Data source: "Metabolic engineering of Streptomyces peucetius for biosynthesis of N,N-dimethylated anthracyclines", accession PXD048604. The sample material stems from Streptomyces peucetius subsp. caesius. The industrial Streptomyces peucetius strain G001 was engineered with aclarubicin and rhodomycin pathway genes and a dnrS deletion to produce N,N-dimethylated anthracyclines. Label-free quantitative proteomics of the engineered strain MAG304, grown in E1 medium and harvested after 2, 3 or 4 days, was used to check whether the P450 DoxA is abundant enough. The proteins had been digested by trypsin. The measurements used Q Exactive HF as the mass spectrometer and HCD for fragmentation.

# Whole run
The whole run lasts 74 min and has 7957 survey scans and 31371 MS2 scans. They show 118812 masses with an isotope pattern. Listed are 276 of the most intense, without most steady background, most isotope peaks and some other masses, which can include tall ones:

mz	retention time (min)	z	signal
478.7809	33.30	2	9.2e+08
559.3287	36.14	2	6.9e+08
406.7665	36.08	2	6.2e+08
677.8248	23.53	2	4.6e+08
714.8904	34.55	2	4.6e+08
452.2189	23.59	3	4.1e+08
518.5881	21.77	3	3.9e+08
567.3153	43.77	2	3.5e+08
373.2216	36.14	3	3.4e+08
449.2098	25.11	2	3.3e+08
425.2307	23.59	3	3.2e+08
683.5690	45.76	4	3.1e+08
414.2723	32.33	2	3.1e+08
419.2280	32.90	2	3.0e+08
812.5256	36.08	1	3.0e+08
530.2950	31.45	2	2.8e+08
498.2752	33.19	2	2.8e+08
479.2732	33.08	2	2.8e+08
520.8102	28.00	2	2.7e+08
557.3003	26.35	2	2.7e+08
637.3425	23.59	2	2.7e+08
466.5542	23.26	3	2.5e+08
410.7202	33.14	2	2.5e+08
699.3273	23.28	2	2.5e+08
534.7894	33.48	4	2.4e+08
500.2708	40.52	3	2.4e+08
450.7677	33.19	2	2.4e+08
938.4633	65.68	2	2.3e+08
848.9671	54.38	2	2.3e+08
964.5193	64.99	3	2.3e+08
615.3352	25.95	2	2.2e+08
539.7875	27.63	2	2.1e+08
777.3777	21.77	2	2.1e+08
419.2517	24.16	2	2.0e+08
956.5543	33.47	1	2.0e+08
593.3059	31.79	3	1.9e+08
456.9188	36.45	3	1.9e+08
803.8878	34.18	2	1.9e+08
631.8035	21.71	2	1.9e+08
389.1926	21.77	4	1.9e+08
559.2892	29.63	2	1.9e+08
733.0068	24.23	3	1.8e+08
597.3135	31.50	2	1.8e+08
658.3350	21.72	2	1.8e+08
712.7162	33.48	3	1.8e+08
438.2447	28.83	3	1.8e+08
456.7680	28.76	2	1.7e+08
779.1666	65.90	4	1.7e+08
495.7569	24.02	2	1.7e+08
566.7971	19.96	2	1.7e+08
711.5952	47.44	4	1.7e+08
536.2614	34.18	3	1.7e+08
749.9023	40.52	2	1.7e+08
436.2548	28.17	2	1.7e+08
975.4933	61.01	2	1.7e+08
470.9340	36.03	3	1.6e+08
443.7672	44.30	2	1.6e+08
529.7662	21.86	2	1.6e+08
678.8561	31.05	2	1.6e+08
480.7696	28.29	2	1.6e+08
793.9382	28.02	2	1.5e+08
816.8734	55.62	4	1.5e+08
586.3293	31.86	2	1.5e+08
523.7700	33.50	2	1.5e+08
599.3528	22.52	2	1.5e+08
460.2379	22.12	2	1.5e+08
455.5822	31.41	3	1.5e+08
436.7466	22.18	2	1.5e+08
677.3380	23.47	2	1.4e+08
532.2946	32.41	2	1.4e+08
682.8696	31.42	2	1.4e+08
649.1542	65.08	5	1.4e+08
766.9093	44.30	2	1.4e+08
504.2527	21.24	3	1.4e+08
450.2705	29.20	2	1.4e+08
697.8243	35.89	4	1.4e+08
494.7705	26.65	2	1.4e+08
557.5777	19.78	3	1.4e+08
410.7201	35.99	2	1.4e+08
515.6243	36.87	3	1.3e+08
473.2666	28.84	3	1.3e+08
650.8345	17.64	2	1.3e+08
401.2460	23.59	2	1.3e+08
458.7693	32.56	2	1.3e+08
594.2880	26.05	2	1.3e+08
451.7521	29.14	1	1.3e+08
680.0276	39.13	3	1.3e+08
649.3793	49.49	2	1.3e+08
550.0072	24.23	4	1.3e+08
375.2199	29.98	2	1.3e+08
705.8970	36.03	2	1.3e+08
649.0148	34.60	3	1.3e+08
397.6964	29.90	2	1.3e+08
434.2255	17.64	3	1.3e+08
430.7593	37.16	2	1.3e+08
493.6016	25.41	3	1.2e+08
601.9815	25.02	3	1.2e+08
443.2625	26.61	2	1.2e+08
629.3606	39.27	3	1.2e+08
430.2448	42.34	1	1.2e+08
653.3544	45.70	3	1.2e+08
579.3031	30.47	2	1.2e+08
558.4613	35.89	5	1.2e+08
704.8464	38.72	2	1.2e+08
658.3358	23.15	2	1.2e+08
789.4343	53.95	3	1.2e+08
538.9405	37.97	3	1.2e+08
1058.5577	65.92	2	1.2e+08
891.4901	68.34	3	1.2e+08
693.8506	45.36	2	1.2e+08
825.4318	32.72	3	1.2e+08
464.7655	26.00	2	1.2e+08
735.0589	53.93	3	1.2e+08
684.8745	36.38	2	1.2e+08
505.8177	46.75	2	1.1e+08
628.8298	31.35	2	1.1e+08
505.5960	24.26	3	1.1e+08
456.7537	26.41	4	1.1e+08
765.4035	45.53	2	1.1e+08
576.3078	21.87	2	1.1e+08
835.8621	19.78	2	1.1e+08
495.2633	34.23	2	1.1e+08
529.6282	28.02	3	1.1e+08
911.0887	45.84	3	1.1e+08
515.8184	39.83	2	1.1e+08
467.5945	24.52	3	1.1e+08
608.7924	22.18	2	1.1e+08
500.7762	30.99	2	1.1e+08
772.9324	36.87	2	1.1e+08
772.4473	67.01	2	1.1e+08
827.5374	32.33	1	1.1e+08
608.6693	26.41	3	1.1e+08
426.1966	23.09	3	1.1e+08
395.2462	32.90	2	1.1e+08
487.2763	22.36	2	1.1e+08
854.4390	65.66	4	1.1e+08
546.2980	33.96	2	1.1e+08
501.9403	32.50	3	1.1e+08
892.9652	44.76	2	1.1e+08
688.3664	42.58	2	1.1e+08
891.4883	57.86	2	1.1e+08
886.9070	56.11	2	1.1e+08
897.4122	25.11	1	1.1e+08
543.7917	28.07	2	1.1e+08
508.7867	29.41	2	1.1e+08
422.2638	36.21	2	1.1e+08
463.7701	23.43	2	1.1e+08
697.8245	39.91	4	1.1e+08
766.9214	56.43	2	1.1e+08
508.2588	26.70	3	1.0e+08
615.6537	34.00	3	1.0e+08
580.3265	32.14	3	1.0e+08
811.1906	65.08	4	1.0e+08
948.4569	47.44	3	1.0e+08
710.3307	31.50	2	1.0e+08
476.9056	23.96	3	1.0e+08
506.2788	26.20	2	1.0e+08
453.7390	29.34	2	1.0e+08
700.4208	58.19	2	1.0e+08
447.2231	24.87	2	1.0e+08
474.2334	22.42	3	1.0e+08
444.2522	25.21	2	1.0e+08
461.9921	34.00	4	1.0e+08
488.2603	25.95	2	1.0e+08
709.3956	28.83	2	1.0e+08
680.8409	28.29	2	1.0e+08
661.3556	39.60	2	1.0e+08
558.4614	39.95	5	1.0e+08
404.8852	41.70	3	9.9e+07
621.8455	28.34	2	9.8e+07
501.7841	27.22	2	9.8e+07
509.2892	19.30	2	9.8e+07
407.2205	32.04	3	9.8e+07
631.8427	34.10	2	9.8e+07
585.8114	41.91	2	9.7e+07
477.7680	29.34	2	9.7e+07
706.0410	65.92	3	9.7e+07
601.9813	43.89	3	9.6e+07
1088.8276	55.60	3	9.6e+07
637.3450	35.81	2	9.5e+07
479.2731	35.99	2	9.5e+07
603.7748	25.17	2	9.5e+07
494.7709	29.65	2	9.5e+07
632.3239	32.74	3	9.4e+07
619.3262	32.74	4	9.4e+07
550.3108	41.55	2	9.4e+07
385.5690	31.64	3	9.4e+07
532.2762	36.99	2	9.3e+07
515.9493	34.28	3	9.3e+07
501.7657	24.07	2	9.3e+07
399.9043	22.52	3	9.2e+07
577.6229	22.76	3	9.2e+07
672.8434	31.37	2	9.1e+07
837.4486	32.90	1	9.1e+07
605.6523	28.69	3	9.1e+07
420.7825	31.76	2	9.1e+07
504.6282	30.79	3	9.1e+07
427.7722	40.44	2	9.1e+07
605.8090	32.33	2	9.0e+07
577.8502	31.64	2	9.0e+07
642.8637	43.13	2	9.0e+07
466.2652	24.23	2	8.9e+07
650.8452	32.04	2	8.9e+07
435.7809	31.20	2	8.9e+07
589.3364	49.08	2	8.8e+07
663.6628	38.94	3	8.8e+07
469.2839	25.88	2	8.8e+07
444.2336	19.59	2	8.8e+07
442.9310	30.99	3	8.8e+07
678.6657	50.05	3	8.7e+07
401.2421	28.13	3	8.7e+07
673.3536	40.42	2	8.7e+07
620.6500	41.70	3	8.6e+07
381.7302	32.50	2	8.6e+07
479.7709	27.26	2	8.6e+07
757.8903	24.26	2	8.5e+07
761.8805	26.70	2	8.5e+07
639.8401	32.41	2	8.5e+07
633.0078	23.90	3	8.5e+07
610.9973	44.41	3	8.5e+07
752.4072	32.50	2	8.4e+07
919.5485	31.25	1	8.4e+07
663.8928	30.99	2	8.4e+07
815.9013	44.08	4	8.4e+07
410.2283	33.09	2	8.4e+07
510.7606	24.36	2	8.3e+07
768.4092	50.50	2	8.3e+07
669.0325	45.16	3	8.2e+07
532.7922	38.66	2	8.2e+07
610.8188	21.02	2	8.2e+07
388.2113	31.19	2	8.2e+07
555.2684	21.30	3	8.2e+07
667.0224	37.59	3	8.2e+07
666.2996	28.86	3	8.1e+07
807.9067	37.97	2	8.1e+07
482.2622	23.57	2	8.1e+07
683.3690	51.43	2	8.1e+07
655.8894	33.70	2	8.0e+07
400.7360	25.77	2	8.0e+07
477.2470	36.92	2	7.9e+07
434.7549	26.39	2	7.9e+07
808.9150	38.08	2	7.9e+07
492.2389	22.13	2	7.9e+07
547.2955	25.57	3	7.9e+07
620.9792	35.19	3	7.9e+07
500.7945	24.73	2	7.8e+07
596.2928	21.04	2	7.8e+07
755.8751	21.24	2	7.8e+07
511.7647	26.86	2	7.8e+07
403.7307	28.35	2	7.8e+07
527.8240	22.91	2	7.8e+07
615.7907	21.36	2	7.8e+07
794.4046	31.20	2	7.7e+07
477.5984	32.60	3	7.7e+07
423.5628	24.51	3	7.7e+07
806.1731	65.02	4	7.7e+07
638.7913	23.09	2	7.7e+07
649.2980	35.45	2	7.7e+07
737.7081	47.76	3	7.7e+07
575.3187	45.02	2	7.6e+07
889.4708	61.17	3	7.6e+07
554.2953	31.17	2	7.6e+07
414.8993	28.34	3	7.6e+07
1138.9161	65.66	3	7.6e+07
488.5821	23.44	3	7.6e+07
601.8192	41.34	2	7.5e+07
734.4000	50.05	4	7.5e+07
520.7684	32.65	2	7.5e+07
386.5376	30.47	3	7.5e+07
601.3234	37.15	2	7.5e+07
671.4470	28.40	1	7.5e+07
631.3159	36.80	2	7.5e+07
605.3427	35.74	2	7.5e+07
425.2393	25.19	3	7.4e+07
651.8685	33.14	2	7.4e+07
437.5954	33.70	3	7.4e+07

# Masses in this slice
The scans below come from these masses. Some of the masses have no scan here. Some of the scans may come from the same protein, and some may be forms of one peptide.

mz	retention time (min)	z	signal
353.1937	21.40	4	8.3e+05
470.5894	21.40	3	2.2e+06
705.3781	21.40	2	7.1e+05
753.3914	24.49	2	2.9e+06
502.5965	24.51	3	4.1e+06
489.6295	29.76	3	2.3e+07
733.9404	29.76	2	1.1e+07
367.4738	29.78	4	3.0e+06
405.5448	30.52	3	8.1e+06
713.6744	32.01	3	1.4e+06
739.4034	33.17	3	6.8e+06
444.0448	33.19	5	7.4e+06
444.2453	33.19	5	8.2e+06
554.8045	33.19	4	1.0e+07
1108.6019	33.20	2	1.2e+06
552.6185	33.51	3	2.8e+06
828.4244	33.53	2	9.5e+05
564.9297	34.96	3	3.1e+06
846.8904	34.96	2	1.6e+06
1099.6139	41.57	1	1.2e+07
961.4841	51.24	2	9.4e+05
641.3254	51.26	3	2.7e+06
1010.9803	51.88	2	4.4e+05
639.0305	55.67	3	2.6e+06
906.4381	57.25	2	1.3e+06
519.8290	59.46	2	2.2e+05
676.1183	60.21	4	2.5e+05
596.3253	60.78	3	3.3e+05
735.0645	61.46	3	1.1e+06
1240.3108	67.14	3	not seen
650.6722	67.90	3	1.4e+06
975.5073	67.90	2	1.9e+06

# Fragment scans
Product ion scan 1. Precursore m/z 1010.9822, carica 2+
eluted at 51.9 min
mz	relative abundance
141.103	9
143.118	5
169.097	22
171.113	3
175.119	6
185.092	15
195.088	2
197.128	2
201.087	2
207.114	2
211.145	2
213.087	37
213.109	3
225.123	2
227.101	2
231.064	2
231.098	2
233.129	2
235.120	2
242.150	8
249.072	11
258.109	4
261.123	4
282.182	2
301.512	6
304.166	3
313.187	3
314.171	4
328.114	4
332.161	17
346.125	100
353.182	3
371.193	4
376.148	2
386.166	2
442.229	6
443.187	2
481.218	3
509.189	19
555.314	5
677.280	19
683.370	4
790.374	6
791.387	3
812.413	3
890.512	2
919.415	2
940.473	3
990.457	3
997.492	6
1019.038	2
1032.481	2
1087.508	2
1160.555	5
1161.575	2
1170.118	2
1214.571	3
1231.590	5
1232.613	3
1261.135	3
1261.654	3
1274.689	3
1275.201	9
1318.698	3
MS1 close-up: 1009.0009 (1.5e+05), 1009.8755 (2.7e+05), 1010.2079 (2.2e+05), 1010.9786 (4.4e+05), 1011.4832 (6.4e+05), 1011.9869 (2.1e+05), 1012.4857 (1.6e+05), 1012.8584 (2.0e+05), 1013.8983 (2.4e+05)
Annotation: no assignments
Ranking: not identified

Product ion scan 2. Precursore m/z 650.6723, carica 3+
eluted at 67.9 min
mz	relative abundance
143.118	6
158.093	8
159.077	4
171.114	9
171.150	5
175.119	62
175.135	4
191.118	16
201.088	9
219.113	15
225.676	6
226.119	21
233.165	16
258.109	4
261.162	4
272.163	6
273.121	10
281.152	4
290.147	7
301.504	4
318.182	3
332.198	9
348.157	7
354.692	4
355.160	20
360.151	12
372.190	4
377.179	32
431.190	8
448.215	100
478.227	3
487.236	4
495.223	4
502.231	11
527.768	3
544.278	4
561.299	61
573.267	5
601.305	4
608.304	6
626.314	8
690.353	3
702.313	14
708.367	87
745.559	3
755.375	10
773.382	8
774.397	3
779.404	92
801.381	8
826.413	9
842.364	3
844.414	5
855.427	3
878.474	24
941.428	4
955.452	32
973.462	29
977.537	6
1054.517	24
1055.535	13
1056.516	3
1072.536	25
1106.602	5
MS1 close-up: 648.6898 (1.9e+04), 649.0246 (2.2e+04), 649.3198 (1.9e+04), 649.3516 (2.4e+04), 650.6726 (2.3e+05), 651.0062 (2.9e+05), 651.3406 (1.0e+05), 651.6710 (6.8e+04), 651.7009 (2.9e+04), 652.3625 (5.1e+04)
Annotation:
y1 +R: 175.119
y2 +D: 290.147
y3 +S: 377.179
y4 +A: 448.215
y5 +L: 561.299
y5++: 281.152
y6 +F: 708.367
y6++: 354.692
y7 +A: 779.404
y8 +V: 878.474
y9 +V: 977.537
b2 +LG: 171.114
b3 +T: 272.163
b6 +PQE: 626.314
b7 +F: 773.382
b8 +A: 844.414
b9 +E: 973.462
b10 +V: 1072.536
y1-NH3: 158.093
y2-NH3: 273.121
y3-NH3: 360.151
y4-NH3: 431.190
y5-NH3: 544.278
y6-H2O: 690.353
b6-H2O: 608.304
b7-H2O: 755.375
b8-H2O: 826.413
b9-H2O: 955.452
b10-H2O: 1054.517
a2: 143.118
int. GT: 159.077
int. FA-CO: 191.118
int. AE: 201.088
int. FA: 219.113
int. PQ: 226.119
int. FL-CO: 233.165
int. QE: 258.109
int. FL: 261.162
int. VAF: 318.182
int. AFL: 332.198
int. EFA: 348.157
int. PQE: 355.160
int. PQEF: 502.231
int. PQEFA: 573.267
int. PQEFAE: 702.313
Ranking:
1. LGTPQEFAEVVAFLASDR (prob. 99%)

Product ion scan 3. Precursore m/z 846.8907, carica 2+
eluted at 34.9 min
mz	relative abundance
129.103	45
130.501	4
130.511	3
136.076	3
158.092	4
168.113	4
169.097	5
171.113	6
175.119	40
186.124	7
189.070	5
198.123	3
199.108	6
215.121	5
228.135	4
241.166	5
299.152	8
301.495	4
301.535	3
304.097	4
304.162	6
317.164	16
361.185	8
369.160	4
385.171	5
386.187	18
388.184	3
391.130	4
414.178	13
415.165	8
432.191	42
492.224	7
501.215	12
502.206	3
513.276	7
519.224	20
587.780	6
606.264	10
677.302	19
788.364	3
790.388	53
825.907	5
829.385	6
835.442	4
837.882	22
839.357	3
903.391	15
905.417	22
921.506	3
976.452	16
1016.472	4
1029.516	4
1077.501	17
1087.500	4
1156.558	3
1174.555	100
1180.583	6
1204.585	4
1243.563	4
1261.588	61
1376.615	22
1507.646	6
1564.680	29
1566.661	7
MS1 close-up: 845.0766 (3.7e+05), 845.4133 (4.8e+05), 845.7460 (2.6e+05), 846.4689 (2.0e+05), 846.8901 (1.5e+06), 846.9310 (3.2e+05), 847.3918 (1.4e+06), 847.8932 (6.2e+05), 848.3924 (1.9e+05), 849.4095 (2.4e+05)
Annotation:
y1 +R: 175.119
y2 +E: 304.162
y3 +G: 361.185
y4 +M: 492.224
y5 +N: 606.264
y6 +A: 677.302
y7 +I: 790.388
y8 +D: 905.417
y9 +A: 976.452
y10 +T: 1077.501
y11 +P: 1174.555
y11++: 587.780
y12 +S: 1261.588
y13 +D: 1376.615
y14 +M: 1507.646
y15 +G: 1564.680
b2 +KG: 186.124
b3 +M: 317.164
b4 +D: 432.191
b5 +S: 519.224
b8 +PTA: 788.364
b9 +D: 903.391
b10 +I: 1016.472
b11 +A: 1087.500
y1-NH3: 158.092
b2-H2O: 168.113
b2-NH3: 169.097
b3-H2O: 299.152
b4-H2O: 414.178
b4-NH3: 415.165
b5-H2O: 501.215
precursor-H2O++: 837.882
int. PT-CO: 171.113
int. GM: 189.070
int. PT: 199.108
int. GMD: 304.097
int. PTAD: 385.171
int. GMDS: 391.130
Ranking:
1. KGMDSPTADIANMGER (prob. 99%)

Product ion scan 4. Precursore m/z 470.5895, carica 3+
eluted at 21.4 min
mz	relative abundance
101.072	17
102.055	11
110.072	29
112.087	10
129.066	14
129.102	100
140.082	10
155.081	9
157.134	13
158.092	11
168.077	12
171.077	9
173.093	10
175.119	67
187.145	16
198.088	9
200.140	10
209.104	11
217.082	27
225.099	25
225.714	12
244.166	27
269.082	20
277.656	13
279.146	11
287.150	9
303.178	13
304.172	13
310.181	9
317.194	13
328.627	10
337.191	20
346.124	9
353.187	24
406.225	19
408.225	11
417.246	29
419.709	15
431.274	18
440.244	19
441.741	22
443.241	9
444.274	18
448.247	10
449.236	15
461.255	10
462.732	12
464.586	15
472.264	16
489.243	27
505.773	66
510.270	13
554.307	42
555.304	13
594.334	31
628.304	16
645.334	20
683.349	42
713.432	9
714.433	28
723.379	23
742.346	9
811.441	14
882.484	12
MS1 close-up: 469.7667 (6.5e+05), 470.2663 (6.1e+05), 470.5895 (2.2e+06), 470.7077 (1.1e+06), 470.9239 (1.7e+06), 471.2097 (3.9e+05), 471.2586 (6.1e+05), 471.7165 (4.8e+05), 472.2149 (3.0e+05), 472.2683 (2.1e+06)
Annotation:
y1 +R: 175.119
y3 +LE: 417.246
y4 +H: 554.307
y4++: 277.656
y5 +E: 683.349
y6 +K: 811.441
y6++: 406.225
y7 +A: 882.484
y7++: 441.741
y9++ +GA: 505.773
b2-H2O: 168.077
b6-H2O: 510.270
a1: 101.072
a2: 158.092
precursor-H2O+++: 464.586
imm(E): 102.055
imm(H): 110.072
imm(R-NH3): 112.087
Ranking:
1. QGTIGAAKEHLER (prob. 99%)

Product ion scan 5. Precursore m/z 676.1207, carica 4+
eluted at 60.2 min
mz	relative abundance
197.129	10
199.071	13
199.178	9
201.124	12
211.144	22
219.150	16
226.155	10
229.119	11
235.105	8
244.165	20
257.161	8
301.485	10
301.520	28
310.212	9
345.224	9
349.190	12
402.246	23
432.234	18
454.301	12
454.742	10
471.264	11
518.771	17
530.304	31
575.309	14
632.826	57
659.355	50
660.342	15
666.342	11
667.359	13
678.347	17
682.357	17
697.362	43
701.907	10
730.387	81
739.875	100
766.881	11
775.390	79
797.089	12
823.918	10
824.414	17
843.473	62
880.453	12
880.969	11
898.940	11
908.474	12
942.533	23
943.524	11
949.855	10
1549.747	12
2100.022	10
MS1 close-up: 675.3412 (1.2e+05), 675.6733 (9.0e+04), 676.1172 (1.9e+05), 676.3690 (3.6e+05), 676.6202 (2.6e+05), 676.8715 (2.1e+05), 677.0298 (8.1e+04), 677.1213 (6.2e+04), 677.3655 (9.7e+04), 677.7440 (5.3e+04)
Annotation:
y3 +AVR: 345.224
y4 +G: 402.246
y5 +Q: 530.304
y6 +E: 659.355
y7 +A: 730.387
y8 +L: 843.473
y9 +V: 942.533
b4: 432.234
b6 +PH: 666.342
b8 +LE: 908.474
b8++: 454.742
b9++ +Q: 518.771
b10++ +L: 575.309
b11++ +D: 632.826
b12++ +V: 682.357
b13++ +D: 739.875
b14 +A: 1549.747
b14++: 775.390
b15++ +P: 823.918
b16++ +L: 880.453
y2-NH3: 257.161
b14-NH3++: 766.881
int. LD-CO: 201.124
int. PL: 211.144
int. LD: 229.119
int. PLV: 310.212
b15++ isotope: 824.414
Ranking:
1. RAGFPHLEQLDVDAPLVLAEQGAVR (prob. 99%)

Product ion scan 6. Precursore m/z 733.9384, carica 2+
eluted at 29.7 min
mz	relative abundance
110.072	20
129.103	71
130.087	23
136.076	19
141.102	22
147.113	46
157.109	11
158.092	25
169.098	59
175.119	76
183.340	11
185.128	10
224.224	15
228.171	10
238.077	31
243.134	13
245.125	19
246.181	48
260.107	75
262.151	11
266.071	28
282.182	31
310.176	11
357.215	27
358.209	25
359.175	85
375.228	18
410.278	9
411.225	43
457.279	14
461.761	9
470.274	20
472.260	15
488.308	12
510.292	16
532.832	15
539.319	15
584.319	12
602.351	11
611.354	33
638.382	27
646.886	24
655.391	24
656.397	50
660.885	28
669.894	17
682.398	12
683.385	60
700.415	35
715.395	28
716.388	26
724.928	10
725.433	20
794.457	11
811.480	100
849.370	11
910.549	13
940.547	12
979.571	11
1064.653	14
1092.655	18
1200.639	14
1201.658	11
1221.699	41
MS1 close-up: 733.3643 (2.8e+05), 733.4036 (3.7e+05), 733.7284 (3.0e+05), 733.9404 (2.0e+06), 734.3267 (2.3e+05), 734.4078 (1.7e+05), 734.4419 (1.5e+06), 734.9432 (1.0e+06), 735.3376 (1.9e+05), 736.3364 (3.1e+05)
Annotation:
y1 +K: 147.113
y2 +V: 246.181
y3 +E: 375.228
y4 +L: 488.308
y6 +PA: 656.397
b4: 470.274
b5 +N: 584.319
b6 +V: 683.385
b7 +K: 811.480
b9 +PA: 979.571
b10 +L: 1092.655
b11 +E: 1221.699
b11++: 611.354
b12++ +V: 660.885
y1-H2O: 129.103
y1-NH3: 130.087
y2-H2O: 228.171
y3-H2O: 357.215
y6-H2O: 638.382
y12-H2O++: 646.886
b7-NH3: 794.457
b11-H2O++: 602.351
a6: 655.391
a10: 1064.653
precursor-H2O++: 724.928
precursor-NH3++: 725.433
int. PAL: 282.182
int. KPAL: 410.278
int. PALE: 411.225
int. PALEV: 510.292
Ranking:
1. RALENVKPALEVK (prob. 99%)

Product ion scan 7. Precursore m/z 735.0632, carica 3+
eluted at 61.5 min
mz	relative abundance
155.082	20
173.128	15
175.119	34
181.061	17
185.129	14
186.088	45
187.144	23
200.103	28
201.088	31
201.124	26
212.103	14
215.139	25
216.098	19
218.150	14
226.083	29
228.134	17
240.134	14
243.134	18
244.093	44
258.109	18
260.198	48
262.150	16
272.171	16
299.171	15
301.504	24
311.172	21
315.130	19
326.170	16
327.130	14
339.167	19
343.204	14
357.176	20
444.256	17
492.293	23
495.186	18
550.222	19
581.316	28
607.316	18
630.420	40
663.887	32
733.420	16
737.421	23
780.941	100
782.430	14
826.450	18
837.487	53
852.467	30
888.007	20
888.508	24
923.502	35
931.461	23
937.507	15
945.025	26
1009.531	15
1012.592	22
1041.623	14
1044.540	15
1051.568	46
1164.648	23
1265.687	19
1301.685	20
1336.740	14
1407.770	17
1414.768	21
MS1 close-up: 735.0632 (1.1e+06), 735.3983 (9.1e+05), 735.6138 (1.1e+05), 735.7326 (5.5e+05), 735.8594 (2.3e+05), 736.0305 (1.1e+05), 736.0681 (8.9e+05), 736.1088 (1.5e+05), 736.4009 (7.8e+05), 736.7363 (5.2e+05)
Annotation:
y2 +LK: 260.198
y3++ +L: 187.144
y6 +LGS: 630.420
y10: 1012.592
y13++ +TGR: 663.887
y14++ +F: 737.421
y15++ +S: 780.941
y16++ +L: 837.487
y17++ +T: 888.007
y18++ +N: 945.025
b3 +GGA: 186.088
b4 +E: 315.130
int. GAE: 258.109
y17++ isotope: 888.508
Ranking:
1. GGAENTLSFTGRPGLDLGSLLK (prob. 99%)

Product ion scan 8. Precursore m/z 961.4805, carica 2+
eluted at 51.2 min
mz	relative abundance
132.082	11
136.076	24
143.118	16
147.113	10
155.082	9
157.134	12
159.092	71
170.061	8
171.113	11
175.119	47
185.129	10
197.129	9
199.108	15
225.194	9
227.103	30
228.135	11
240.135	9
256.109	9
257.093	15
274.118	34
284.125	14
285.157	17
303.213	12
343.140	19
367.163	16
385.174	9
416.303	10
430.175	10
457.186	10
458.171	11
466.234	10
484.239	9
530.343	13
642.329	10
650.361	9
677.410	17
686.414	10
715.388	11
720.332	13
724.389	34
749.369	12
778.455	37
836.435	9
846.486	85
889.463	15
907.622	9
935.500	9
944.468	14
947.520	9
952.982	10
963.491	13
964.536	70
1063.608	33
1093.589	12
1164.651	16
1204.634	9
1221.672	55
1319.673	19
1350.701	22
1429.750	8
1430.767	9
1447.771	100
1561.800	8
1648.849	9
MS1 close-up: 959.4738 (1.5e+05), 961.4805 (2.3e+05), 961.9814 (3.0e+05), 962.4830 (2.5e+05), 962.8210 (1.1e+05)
Annotation:
y1 +K: 147.113
y2 +R: 303.213
y3 +L: 416.303
y4 +N: 530.343
y5 +F: 677.410
y6 +T: 778.455
y7 +W: 964.536
y8 +V: 1063.608
y9 +T: 1164.651
y10 +G: 1221.672
y11 +E: 1350.701
y12 +P: 1447.771
y12++: 724.389
y13 +N: 1561.800
y14 +S: 1648.849
b2 +WS: 274.118
y7-NH3: 947.520
y12-H2O: 1429.750
y12-H2O++: 715.388
b2-H2O: 256.109
b3-H2O: 343.140
b4-H2O: 457.186
b4-NH3: 458.171
int. PE-CO: 199.108
int. PE: 227.103
int. NL: 228.135
int. PEG: 284.125
int. PEGT: 385.174
int. PEGTV: 484.239
imm(W): 159.092
Ranking:
1. WSSNPEGTVWTFNLRK (prob. 99%)

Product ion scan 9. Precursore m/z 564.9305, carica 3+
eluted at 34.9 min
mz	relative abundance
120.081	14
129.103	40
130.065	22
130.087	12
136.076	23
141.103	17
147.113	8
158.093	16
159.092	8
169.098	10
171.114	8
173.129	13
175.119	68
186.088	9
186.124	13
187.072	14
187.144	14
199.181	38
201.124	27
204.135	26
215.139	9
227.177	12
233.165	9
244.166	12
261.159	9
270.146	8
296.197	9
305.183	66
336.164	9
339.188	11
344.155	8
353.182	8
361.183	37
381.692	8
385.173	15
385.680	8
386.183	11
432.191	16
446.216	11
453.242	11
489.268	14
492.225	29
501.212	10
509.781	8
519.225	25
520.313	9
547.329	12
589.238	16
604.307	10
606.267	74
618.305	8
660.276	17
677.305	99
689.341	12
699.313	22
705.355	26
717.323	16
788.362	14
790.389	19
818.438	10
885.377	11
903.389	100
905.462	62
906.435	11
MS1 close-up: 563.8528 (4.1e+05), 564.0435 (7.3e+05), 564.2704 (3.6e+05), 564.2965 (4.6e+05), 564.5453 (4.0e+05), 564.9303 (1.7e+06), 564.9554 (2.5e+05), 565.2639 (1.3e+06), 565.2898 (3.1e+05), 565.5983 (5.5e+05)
Same neutral mass as scan 3, in a different charge state and at about the same time. Recurring here: scan 3's b8, b9, y1, y3, y4, y5, y6 and y7.
Annotation:
y1 +R: 175.119
y3 +GE: 361.183
y4 +M: 492.225
y5 +N: 606.267
y6 +A: 677.305
y7 +I: 790.389
b2 +KG: 186.124
b4 +MD: 432.191
b5 +S: 519.225
b7 +PT: 717.323
b8 +A: 788.362
b9 +D: 903.389
y1-NH3: 158.093
y3-NH3: 344.155
y5-NH3: 589.238
y6-NH3: 660.276
b2-NH3: 169.098
b5-H2O: 501.212
b7-H2O: 699.313
b8-H2O++: 385.680
b9-H2O: 885.377
int. AN: 186.088
int. AD: 187.072
int. PTA: 270.146
int. PTAD: 385.173
Ranking:
1. KGMDSPTADIANMGER (prob. 99%)

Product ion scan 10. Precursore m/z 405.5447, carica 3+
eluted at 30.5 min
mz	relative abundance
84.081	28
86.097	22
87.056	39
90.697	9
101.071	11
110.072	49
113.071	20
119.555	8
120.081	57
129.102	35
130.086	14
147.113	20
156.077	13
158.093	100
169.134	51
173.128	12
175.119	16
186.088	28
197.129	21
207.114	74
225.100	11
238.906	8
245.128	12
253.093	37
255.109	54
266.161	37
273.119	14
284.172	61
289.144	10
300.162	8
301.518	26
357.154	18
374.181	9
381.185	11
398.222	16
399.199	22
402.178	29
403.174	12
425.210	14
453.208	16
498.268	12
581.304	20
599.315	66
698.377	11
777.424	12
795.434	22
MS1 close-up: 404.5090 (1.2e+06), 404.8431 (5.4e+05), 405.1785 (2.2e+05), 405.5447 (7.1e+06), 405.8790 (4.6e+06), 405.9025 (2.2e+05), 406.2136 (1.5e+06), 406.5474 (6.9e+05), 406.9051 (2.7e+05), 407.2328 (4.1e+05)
Annotation: no assignments
Ranking: unidentified

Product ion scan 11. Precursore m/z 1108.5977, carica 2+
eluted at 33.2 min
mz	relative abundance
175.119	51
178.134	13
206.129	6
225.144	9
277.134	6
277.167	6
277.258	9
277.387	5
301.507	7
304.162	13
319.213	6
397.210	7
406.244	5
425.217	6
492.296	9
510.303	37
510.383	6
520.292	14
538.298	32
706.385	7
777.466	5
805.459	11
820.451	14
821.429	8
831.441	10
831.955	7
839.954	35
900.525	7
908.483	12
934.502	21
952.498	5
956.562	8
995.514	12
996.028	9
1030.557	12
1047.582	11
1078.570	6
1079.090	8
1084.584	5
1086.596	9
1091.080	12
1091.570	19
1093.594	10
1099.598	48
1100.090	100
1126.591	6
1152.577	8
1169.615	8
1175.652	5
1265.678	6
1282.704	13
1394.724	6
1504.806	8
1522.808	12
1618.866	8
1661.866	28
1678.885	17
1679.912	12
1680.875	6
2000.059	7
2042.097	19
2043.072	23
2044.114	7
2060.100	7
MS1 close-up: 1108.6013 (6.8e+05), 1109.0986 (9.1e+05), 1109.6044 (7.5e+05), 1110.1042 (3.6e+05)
Annotation:
y1 +R: 175.119
y12: 1169.615
y13 +I: 1282.704
y17: 1678.885
y17++: 839.954
y18++ +H: 908.483
y20++ +SS: 995.514
b5: 538.298
b7 +PA: 706.385
b8 +V: 805.459
b9 +E: 934.502
b10 +I: 1047.582
b12 +GA: 1175.652
b21: 2042.097
y12-NH3: 1152.577
y13-NH3: 1265.678
y14-NH3: 1394.724
y17-NH3: 1661.866
y17-NH3++: 831.441
b5-H2O: 520.292
b11-H2O: 1086.596
a5: 510.303
a8: 777.466
precursor-H2O++: 1099.598
precursor-NH3++: 1100.090
int. PAVE: 397.210
int. LSSH: 425.217
Ranking:
1. LLSSHPAVEIGAVTAHSSAGRR (prob. 90%)

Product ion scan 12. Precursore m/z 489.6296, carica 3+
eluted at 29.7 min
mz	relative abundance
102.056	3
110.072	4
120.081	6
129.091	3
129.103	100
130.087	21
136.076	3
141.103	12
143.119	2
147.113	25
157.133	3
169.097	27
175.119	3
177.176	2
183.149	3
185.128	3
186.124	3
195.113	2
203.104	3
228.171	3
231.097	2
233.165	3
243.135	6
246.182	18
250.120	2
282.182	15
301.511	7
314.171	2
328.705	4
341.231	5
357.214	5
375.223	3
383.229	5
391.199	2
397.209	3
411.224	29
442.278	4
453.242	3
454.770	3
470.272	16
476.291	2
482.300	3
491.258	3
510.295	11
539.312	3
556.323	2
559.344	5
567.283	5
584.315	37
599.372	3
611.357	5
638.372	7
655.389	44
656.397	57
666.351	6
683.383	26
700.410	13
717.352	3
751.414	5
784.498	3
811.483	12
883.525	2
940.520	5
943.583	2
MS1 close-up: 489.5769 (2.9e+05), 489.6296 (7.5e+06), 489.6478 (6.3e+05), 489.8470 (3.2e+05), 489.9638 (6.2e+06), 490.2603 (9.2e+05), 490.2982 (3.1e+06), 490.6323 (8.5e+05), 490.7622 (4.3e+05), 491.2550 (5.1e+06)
Same neutral mass as scan 6, in a different charge state and at about the same time. Shared peaks include that scan's b5, b6, b7, b11++, y1, y2, y3 and y6.
Annotation:
y1 +K: 147.113
y2 +V: 246.182
y3 +E: 375.223
y5 +AL: 559.344
y6 +P: 656.397
y6++: 328.705
y7 +K: 784.498
y8++ +V: 442.278
b3 +RAL: 341.231
b4 +E: 470.272
b5 +N: 584.315
b6 +V: 683.383
b7 +K: 811.483
b8++ +P: 454.770
b11++ +ALE: 611.357
y1-H2O: 129.103
y1-NH3: 130.087
y2-H2O: 228.171
y3-H2O: 357.214
b4-NH3: 453.242
b5-NH3: 567.283
b6-NH3: 666.351
a5: 556.323
a6: 655.389
int. PA-CO: 141.103
int. AL-CO: 157.133
int. PA: 169.097
int. AL: 185.128
int. LE: 243.135
int. PAL: 282.182
int. ALE: 314.171
int. PALE: 411.224
int. PALEV: 510.295
imm(E): 102.056
Ranking:
1. RALENVKPALEVK (prob. 99%)

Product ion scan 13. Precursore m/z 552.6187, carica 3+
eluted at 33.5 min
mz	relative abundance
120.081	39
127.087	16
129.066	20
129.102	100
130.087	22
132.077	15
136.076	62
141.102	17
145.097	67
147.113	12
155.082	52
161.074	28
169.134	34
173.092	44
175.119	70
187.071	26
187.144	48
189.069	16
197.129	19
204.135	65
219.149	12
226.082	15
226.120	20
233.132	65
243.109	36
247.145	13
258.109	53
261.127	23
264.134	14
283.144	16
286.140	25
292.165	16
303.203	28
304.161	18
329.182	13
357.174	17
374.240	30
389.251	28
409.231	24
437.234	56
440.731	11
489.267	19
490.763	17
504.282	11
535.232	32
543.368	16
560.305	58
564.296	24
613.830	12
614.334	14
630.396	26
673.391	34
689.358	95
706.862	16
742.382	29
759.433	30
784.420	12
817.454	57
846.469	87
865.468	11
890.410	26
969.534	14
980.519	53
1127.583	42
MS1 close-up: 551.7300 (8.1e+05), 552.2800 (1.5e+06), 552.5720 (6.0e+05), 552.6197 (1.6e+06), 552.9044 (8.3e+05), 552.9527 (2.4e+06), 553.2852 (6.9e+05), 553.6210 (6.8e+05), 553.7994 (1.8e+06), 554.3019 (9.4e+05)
Annotation:
y1 +R: 175.119
y3 +IT: 389.251
y4 +D: 504.282
y6 +GQ: 689.358
y7 +K: 817.454
y7++: 409.231
y8 +Y: 980.519
y8++: 490.763
y9 +F: 1127.583
y9++: 564.296
y10++ +V: 613.830
y12++ +GE: 706.862
y13++ +A: 742.382
b2 +AT: 173.092
b2-H2O: 155.082
b3-H2O: 226.120
b4-H2O: 283.144
a2: 145.097
int. AGE: 258.109
int. GEV: 286.140
imm(F): 120.081
imm(Y): 136.076
y10++ isotope: 614.334
Ranking:
1. ATAGEVFYKGQDITR (prob. 99%)

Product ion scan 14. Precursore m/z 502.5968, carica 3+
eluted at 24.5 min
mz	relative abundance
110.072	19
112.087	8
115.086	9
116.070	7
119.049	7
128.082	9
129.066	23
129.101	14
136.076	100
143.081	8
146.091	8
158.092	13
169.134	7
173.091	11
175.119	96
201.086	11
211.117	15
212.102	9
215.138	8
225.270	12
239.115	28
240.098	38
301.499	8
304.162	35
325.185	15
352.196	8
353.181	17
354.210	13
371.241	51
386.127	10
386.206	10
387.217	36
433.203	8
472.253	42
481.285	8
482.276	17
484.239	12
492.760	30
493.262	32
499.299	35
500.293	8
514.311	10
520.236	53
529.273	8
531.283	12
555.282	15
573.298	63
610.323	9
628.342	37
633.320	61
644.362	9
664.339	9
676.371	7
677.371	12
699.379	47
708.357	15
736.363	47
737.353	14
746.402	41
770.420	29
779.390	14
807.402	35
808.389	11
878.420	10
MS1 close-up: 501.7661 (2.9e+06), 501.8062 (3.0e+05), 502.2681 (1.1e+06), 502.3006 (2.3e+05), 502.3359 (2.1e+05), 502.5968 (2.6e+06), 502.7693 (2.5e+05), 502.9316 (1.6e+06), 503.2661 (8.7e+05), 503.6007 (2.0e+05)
Annotation:
y1 +R: 175.119
y3 +PV: 371.241
y4 +Q: 499.299
y5 +E: 628.342
y6 +A: 699.379
y7 +A: 770.420
b4: 472.253
b5 +T: 573.298
b6 +Y: 736.363
b7 +A: 807.402
y1-NH3: 158.092
y3-NH3: 354.210
y4-H2O: 481.285
y4-NH3: 482.276
int. AA-CO: 115.086
int. AA: 143.081
int. AE-CO: 173.091
int. AE: 201.086
int. QPV: 325.185
imm(R-NH3): 112.087
imm(Y): 136.076
Ranking:
1. RVTDTYAAEQPVR (prob. 99%)
Likely also present: QQILSEER, 2+, precursor 501.77. Ions: y2 304.162, y3 433.203, y4 520.236, y5 633.320, y6 746.402

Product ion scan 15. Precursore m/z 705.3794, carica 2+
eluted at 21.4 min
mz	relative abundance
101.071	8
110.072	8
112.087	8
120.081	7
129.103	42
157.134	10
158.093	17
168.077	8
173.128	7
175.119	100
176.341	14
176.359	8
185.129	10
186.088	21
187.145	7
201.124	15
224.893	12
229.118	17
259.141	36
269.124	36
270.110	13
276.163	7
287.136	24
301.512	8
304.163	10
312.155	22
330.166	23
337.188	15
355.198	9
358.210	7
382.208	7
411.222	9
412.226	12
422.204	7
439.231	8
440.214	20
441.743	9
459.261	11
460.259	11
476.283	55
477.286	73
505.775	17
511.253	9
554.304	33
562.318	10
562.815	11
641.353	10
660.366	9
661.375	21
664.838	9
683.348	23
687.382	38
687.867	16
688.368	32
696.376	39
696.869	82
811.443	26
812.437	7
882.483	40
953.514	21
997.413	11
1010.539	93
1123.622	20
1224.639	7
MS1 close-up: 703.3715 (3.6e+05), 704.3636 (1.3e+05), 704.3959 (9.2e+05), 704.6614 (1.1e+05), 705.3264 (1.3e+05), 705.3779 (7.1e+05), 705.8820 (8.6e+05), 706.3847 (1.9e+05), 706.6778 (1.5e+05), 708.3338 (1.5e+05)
The same neutral mass as scan 4, in a different charge state and at about the same time. Shared peaks include that scan's y1, y4, y5, y6, y7, y7++ and y9++.
Annotation:
y1 +R: 175.119
y2 +E: 304.163
y4 +HL: 554.304
y5 +E: 683.348
y6 +K: 811.443
y7 +A: 882.483
y7++: 441.743
y8 +A: 953.514
y9 +G: 1010.539
y9++: 505.775
y10 +I: 1123.622
y10++: 562.318
y12++ +GT: 641.353
b2 +QG: 186.088
b3 +T: 287.136
b2-H2O: 168.077
b3-H2O: 269.124
b3-NH3: 270.110
b4-H2O: 382.208
b5-H2O: 439.231
b5-NH3: 440.214
b6-NH3: 511.253
a1: 101.071
a2: 158.093
a3: 259.141
precursor-H2O++: 696.376
precursor-NH3++: 696.869
imm(H): 110.072
imm(R-NH3): 112.087
y10++ isotope: 562.815
Ranking:
1. QGTIGAAKEHLER (prob. 99%)

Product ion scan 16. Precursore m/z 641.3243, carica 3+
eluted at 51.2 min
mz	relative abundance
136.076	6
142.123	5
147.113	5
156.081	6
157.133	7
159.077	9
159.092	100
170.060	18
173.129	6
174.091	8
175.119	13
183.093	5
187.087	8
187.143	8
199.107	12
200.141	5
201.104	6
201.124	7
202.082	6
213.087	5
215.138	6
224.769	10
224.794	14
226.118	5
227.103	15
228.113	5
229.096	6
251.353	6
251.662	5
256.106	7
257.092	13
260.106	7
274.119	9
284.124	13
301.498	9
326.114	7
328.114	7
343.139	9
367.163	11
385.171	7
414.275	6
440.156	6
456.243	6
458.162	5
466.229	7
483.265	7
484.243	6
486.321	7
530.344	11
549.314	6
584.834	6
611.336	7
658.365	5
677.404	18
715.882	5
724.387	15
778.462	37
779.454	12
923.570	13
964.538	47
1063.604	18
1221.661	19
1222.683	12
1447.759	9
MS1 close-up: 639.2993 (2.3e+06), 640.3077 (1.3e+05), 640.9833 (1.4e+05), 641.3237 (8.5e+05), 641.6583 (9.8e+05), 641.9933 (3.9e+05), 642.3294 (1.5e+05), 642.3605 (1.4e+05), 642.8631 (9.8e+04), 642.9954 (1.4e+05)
The same neutral mass as scan 8, at another charge and at about the same time. Recurring here: scan 8's y4, y5, y6, y7, y8, y10, y12 and y12++.
Annotation:
y1 +K: 147.113
y4 +NLR: 530.344
y5 +F: 677.404
y6 +T: 778.462
y7 +W: 964.538
y8 +V: 1063.604
y10 +GT: 1221.661
y10++: 611.336
y12 +PE: 1447.759
y12++: 724.387
b2 +WS: 274.119
y3-NH3++: 200.141
y12-NH3++: 715.882
b2-H2O: 256.106
b3-H2O: 343.139
b4-NH3: 458.162
int. GT: 159.077
int. TV-CO: 173.129
int. PE-CO: 199.107
int. TV: 201.124
int. SN: 202.082
int. PE: 227.103
int. PEG: 284.124
int. PEGT: 385.171
int. PEGTV: 484.243
imm(W): 159.092
Ranking:
1. WSSNPEGTVWTFNLRK (prob. 99%)

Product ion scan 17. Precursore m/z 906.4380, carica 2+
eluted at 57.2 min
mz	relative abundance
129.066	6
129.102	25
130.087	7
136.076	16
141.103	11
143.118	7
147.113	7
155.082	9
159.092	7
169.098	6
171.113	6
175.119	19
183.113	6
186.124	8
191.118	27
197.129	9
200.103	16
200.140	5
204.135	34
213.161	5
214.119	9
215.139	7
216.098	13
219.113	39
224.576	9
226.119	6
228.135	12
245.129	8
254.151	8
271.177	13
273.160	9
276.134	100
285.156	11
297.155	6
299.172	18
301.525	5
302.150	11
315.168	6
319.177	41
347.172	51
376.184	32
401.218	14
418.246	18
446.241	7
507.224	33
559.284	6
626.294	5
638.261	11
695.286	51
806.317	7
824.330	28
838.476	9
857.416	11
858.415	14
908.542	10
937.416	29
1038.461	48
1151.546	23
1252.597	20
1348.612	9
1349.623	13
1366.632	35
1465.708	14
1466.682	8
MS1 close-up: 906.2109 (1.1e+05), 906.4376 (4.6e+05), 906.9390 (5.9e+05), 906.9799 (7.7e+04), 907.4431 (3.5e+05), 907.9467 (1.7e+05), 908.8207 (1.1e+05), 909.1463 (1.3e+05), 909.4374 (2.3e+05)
Annotation:
y1 +K: 147.113
y2 +G: 204.135
y4 +GD: 376.184
y5 +M: 507.224
y6 +M: 638.261
y7 +G: 695.286
y8 +E: 824.330
y9 +L: 937.416
y10 +T: 1038.461
y11 +L: 1151.546
y12 +T: 1252.597
y13 +N: 1366.632
y14 +V: 1465.708
b2 +FA: 219.113
b3 +G: 276.134
b4 +A: 347.172
b5 +V: 446.241
y1-H2O: 129.102
y1-NH3: 130.087
y2-H2O: 186.124
y8-H2O: 806.317
a2: 191.118
a4: 319.177
a5: 418.246
int. AG: 129.066
int. AV-CO: 143.118
int. AV: 171.113
int. TL-H2O: 197.129
int. AGA: 200.103
int. VN: 214.119
int. TL: 215.139
int. NT: 216.098
int. GAV: 228.135
int. AVN: 285.156
int. VNT-H2O: 297.155
int. AGAV: 299.172
int. VNT: 315.168
Ranking:
1. FAGAVNTLTLEGMMGDGK (prob. 99%)

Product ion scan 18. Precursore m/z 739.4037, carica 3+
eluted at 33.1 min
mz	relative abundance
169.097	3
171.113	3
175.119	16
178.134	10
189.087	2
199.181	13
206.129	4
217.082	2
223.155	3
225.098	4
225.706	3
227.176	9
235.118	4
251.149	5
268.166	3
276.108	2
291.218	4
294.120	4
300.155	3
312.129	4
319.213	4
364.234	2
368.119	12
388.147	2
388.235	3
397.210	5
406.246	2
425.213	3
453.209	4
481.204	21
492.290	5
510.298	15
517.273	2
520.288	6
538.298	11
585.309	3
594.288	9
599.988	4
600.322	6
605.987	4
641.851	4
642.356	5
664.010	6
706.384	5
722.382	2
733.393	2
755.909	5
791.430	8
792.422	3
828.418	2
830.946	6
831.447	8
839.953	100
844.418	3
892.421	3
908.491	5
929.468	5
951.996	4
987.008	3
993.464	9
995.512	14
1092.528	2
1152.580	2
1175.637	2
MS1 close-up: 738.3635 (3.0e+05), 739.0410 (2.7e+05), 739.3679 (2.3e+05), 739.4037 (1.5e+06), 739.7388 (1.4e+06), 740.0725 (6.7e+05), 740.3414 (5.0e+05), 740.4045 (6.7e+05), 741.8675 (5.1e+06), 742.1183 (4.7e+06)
Same neutral mass as scan 11, in a different charge state and at about the same time. Shared peaks include that scan's b5, b7, b12, y1, y17++, y18++ and y20++.
Annotation:
y1 +R: 175.119
y3 +GR: 388.235
y12++: 585.309
y13++ +I: 641.851
y15++ +VE: 755.909
y16++ +A: 791.430
y17++ +P: 839.953
y18++ +H: 908.491
y19++ +S: 951.996
y20++ +S: 995.512
y20+++: 664.010
b2 +LL: 227.176
b5 +SSH: 538.298
b7 +PA: 706.384
b12: 1175.637
b16++: 792.422
y12-NH3: 1152.580
y17-H2O++: 830.946
y17-NH3++: 831.447
y20-NH3++: 987.008
b5-H2O: 520.288
a2: 199.181
precursor-H2O+++: 733.393
int. PA: 169.097
int. AV: 171.113
int. SH: 225.098
int. HP: 235.118
int. PAV: 268.166
int. SSH-H2O: 294.120
int. AVE: 300.155
int. SSH: 312.129
int. PAVE: 397.210
int. LSSH: 425.213
y13++ isotope: 642.356
Ranking:
1. LLSSHPAVEIGAVTAHSSAGRR (prob. 99%)

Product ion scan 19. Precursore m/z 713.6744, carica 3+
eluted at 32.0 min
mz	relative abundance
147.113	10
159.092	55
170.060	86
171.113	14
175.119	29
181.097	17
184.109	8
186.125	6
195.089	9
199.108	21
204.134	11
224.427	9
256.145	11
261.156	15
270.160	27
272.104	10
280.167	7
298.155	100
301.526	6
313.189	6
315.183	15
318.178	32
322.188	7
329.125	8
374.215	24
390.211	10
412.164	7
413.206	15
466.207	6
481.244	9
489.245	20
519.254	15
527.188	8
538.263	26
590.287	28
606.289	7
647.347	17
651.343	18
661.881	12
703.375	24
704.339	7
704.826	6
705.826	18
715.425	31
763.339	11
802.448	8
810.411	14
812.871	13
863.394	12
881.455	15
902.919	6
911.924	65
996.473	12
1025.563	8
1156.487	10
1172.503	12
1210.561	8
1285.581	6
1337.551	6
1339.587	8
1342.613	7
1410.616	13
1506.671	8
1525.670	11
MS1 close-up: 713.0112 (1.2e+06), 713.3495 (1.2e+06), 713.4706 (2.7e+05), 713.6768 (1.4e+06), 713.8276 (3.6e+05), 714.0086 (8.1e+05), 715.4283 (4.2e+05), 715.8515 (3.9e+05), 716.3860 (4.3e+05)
Annotation:
y1 +K: 147.113
y2 +G: 204.134
y3 +G: 261.156
y4 +G: 318.178
y5 +Y: 481.244
y6 +G: 538.263
y7 +I: 651.343
y11: 1210.561
y13++ +AE: 705.826
y14 +D: 1525.670
y14++: 763.339
y15++ +V: 812.871
y16++ +T: 863.394
y17++ +P: 911.924
b2 +WK: 315.183
y2-H2O: 186.125
y17-H2O++: 902.919
b2-NH3: 298.155
b9-H2O++: 519.254
int. IG: 171.113
int. PT-H2O: 181.097
int. PT: 199.108
int. PTVD: 413.206
imm(W): 159.092
Ranking:
1. WKPTVDAEQC(cam)RDIGYGGGK as its M+2 isotope (prob. 90%)

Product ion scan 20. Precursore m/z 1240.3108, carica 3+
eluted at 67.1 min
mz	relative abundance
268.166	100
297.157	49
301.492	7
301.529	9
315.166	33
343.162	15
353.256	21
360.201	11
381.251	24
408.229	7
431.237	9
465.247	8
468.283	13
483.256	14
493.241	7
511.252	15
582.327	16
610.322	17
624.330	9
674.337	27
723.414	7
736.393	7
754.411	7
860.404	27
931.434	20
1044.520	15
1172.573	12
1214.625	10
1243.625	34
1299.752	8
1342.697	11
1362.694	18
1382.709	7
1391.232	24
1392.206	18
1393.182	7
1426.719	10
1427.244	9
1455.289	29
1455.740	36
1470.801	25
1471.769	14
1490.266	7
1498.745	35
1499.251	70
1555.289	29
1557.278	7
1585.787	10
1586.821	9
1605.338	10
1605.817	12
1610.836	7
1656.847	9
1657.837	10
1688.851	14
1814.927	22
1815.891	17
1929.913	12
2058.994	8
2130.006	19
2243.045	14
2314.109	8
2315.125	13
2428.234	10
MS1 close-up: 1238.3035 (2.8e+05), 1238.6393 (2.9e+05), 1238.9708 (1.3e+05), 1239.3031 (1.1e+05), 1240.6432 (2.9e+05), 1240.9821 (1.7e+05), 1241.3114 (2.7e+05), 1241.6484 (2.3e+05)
Annotation:
y3 +ANR: 360.201
y4 +A: 431.237
y6 +GW: 674.337
y8 +GE: 860.404
y9 +A: 931.434
y10 +L: 1044.520
y11 +Q: 1172.573
y12 +A: 1243.625
y13 +V: 1342.697
y14 +K: 1470.801
y15 +D: 1585.787
y16 +A: 1656.847
y18 +SA: 1814.927
y19 +D: 1929.913
y20 +E: 2058.994
y21 +A: 2130.006
y23 +AL: 2314.109
y27++: 1362.694
y28++ +G: 1391.232
y29++ +A: 1426.719
y31++ +SG: 1498.745
y32++ +I: 1555.289
y35++ +PAV: 1688.851
b4: 343.162
b6 +PA: 511.252
b7 +V: 610.322
b8 +I: 723.414
y28-NH3++: 1382.709
y31-NH3++: 1490.266
y38-NH3++: 1815.891
b6-H2O: 493.241
a4: 315.166
a6: 483.256
a7: 582.327
int. VPA: 268.166
int. PAVI: 381.251
int. PAVIS: 468.283
y31++ isotope: 1499.251
y16 isotope: 1657.837
y23 isotope: 2315.125
Ranking:
1. ADGVPAVISGAGPTVLALAEDSAADKVAQLAGEGWAANR (prob. 99%)

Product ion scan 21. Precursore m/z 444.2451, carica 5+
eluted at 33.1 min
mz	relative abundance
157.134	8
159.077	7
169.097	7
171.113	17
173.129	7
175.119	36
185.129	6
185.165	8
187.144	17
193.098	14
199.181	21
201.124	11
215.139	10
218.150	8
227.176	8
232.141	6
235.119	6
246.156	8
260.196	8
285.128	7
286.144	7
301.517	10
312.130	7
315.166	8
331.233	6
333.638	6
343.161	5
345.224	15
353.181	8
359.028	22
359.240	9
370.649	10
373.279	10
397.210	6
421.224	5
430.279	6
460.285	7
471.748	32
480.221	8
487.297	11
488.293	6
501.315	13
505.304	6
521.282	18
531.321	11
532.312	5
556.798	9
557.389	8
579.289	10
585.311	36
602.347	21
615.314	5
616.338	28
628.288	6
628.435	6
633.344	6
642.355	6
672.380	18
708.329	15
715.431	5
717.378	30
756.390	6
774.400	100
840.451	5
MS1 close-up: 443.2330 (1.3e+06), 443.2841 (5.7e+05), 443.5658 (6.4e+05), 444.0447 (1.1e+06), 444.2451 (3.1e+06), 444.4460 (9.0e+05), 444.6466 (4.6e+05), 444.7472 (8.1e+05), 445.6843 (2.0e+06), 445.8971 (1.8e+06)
Annotation:
y1 +R: 175.119
y6: 633.344
y8++ +AH: 421.224
y9++ +T: 471.748
y10++ +V: 521.282
y11++ +A: 556.798
y12++ +G: 585.311
b2 +LL: 227.176
a2: 199.181
int. SSH: 312.130
int. PAVE: 397.210
Ranking:
1. LLSSHPAVEIGAVTAHSSAGRR as its M+1 isotope (prob. 90%)

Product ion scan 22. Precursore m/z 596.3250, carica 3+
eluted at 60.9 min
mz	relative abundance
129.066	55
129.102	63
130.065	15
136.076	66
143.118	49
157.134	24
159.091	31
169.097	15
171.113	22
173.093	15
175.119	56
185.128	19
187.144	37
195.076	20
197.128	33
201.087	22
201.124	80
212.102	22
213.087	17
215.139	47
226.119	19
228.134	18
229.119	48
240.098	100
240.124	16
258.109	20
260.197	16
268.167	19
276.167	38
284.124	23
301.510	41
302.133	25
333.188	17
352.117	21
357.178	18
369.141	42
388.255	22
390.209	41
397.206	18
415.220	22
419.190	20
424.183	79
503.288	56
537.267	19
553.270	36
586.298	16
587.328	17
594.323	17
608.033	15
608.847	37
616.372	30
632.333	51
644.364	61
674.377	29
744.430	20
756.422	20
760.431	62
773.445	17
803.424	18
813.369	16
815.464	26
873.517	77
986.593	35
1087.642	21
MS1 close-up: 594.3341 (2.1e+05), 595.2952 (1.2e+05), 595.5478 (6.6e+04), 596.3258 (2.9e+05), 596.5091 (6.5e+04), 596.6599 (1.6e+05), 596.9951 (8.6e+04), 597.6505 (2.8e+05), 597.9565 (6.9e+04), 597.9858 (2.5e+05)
Annotation:
y1 +R: 175.119
y2 +T: 276.167
y3 +G: 333.188
y4 +G: 390.209
y5 +L: 503.288
y6 +E: 632.333
y7 +K: 760.431
y8 +I: 873.517
y9 +I: 986.593
y10 +T: 1087.642
y11++ +E: 608.847
y12++ +A: 644.364
b2 +EQ: 258.109
y14-H2O++: 756.422
b2-H2O: 240.098
b3-H2O: 369.141
b5-H2O: 553.270
int. LGG: 228.134
int. AET-H2O: 284.124
int. AET: 302.133
int. ELGG: 357.178
int. IAET: 415.220
Ranking:
1. EQEIAETIIKELGGTR (prob. 99%)

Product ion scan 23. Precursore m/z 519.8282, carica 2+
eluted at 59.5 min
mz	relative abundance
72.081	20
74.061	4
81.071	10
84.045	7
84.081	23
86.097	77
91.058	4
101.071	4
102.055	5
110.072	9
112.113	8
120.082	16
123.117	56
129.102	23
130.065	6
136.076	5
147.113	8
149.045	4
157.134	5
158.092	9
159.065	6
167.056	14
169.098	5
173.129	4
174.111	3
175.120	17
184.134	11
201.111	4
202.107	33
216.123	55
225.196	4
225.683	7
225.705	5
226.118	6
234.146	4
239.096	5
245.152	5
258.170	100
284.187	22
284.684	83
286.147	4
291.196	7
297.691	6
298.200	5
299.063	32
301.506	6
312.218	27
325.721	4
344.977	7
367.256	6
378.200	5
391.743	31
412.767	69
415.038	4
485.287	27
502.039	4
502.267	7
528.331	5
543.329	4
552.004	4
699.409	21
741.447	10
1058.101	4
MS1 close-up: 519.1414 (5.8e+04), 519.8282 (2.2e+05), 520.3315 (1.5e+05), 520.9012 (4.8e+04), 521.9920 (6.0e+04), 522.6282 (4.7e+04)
Annotation: no assignments
Ranking: not identified

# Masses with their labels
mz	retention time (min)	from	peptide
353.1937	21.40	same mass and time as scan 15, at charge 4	QGTIGAAKEHLER
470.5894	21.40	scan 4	QGTIGAAKEHLER
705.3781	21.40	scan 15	QGTIGAAKEHLER
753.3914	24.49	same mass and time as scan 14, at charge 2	RVTDTYAAEQPVR
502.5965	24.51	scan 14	RVTDTYAAEQPVR
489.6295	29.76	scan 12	RALENVKPALEVK
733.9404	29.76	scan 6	RALENVKPALEVK
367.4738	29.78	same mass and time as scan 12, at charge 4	RALENVKPALEVK
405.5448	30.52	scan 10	unknown
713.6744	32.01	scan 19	WKPTVDAEQC(cam)RDIGYGGGK as its M+2 isotope
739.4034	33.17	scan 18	LLSSHPAVEIGAVTAHSSAGRR
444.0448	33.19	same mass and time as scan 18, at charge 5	LLSSHPAVEIGAVTAHSSAGRR
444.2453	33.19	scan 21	LLSSHPAVEIGAVTAHSSAGRR as its M+1 isotope
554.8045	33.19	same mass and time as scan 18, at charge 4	LLSSHPAVEIGAVTAHSSAGRR
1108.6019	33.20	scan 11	LLSSHPAVEIGAVTAHSSAGRR
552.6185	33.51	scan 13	ATAGEVFYKGQDITR
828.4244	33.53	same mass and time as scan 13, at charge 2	ATAGEVFYKGQDITR
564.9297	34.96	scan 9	KGMDSPTADIANMGER
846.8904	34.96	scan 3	KGMDSPTADIANMGER
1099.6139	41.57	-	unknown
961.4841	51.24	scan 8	WSSNPEGTVWTFNLRK
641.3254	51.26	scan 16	WSSNPEGTVWTFNLRK
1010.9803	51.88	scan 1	unknown
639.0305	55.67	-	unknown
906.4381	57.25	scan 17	FAGAVNTLTLEGMMGDGK
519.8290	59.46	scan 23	unknown
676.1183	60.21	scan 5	RAGFPHLEQLDVDAPLVLAEQGAVR
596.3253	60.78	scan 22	EQEIAETIIKELGGTR
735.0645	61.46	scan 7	GGAENTLSFTGRPGLDLGSLLK
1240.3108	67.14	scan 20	ADGVPAVISGAGPTVLALAEDSAADKVAQLAGEGWAANR
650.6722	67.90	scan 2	LGTPQEFAEVVAFLASDR
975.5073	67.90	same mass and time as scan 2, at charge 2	LGTPQEFAEVVAFLASDR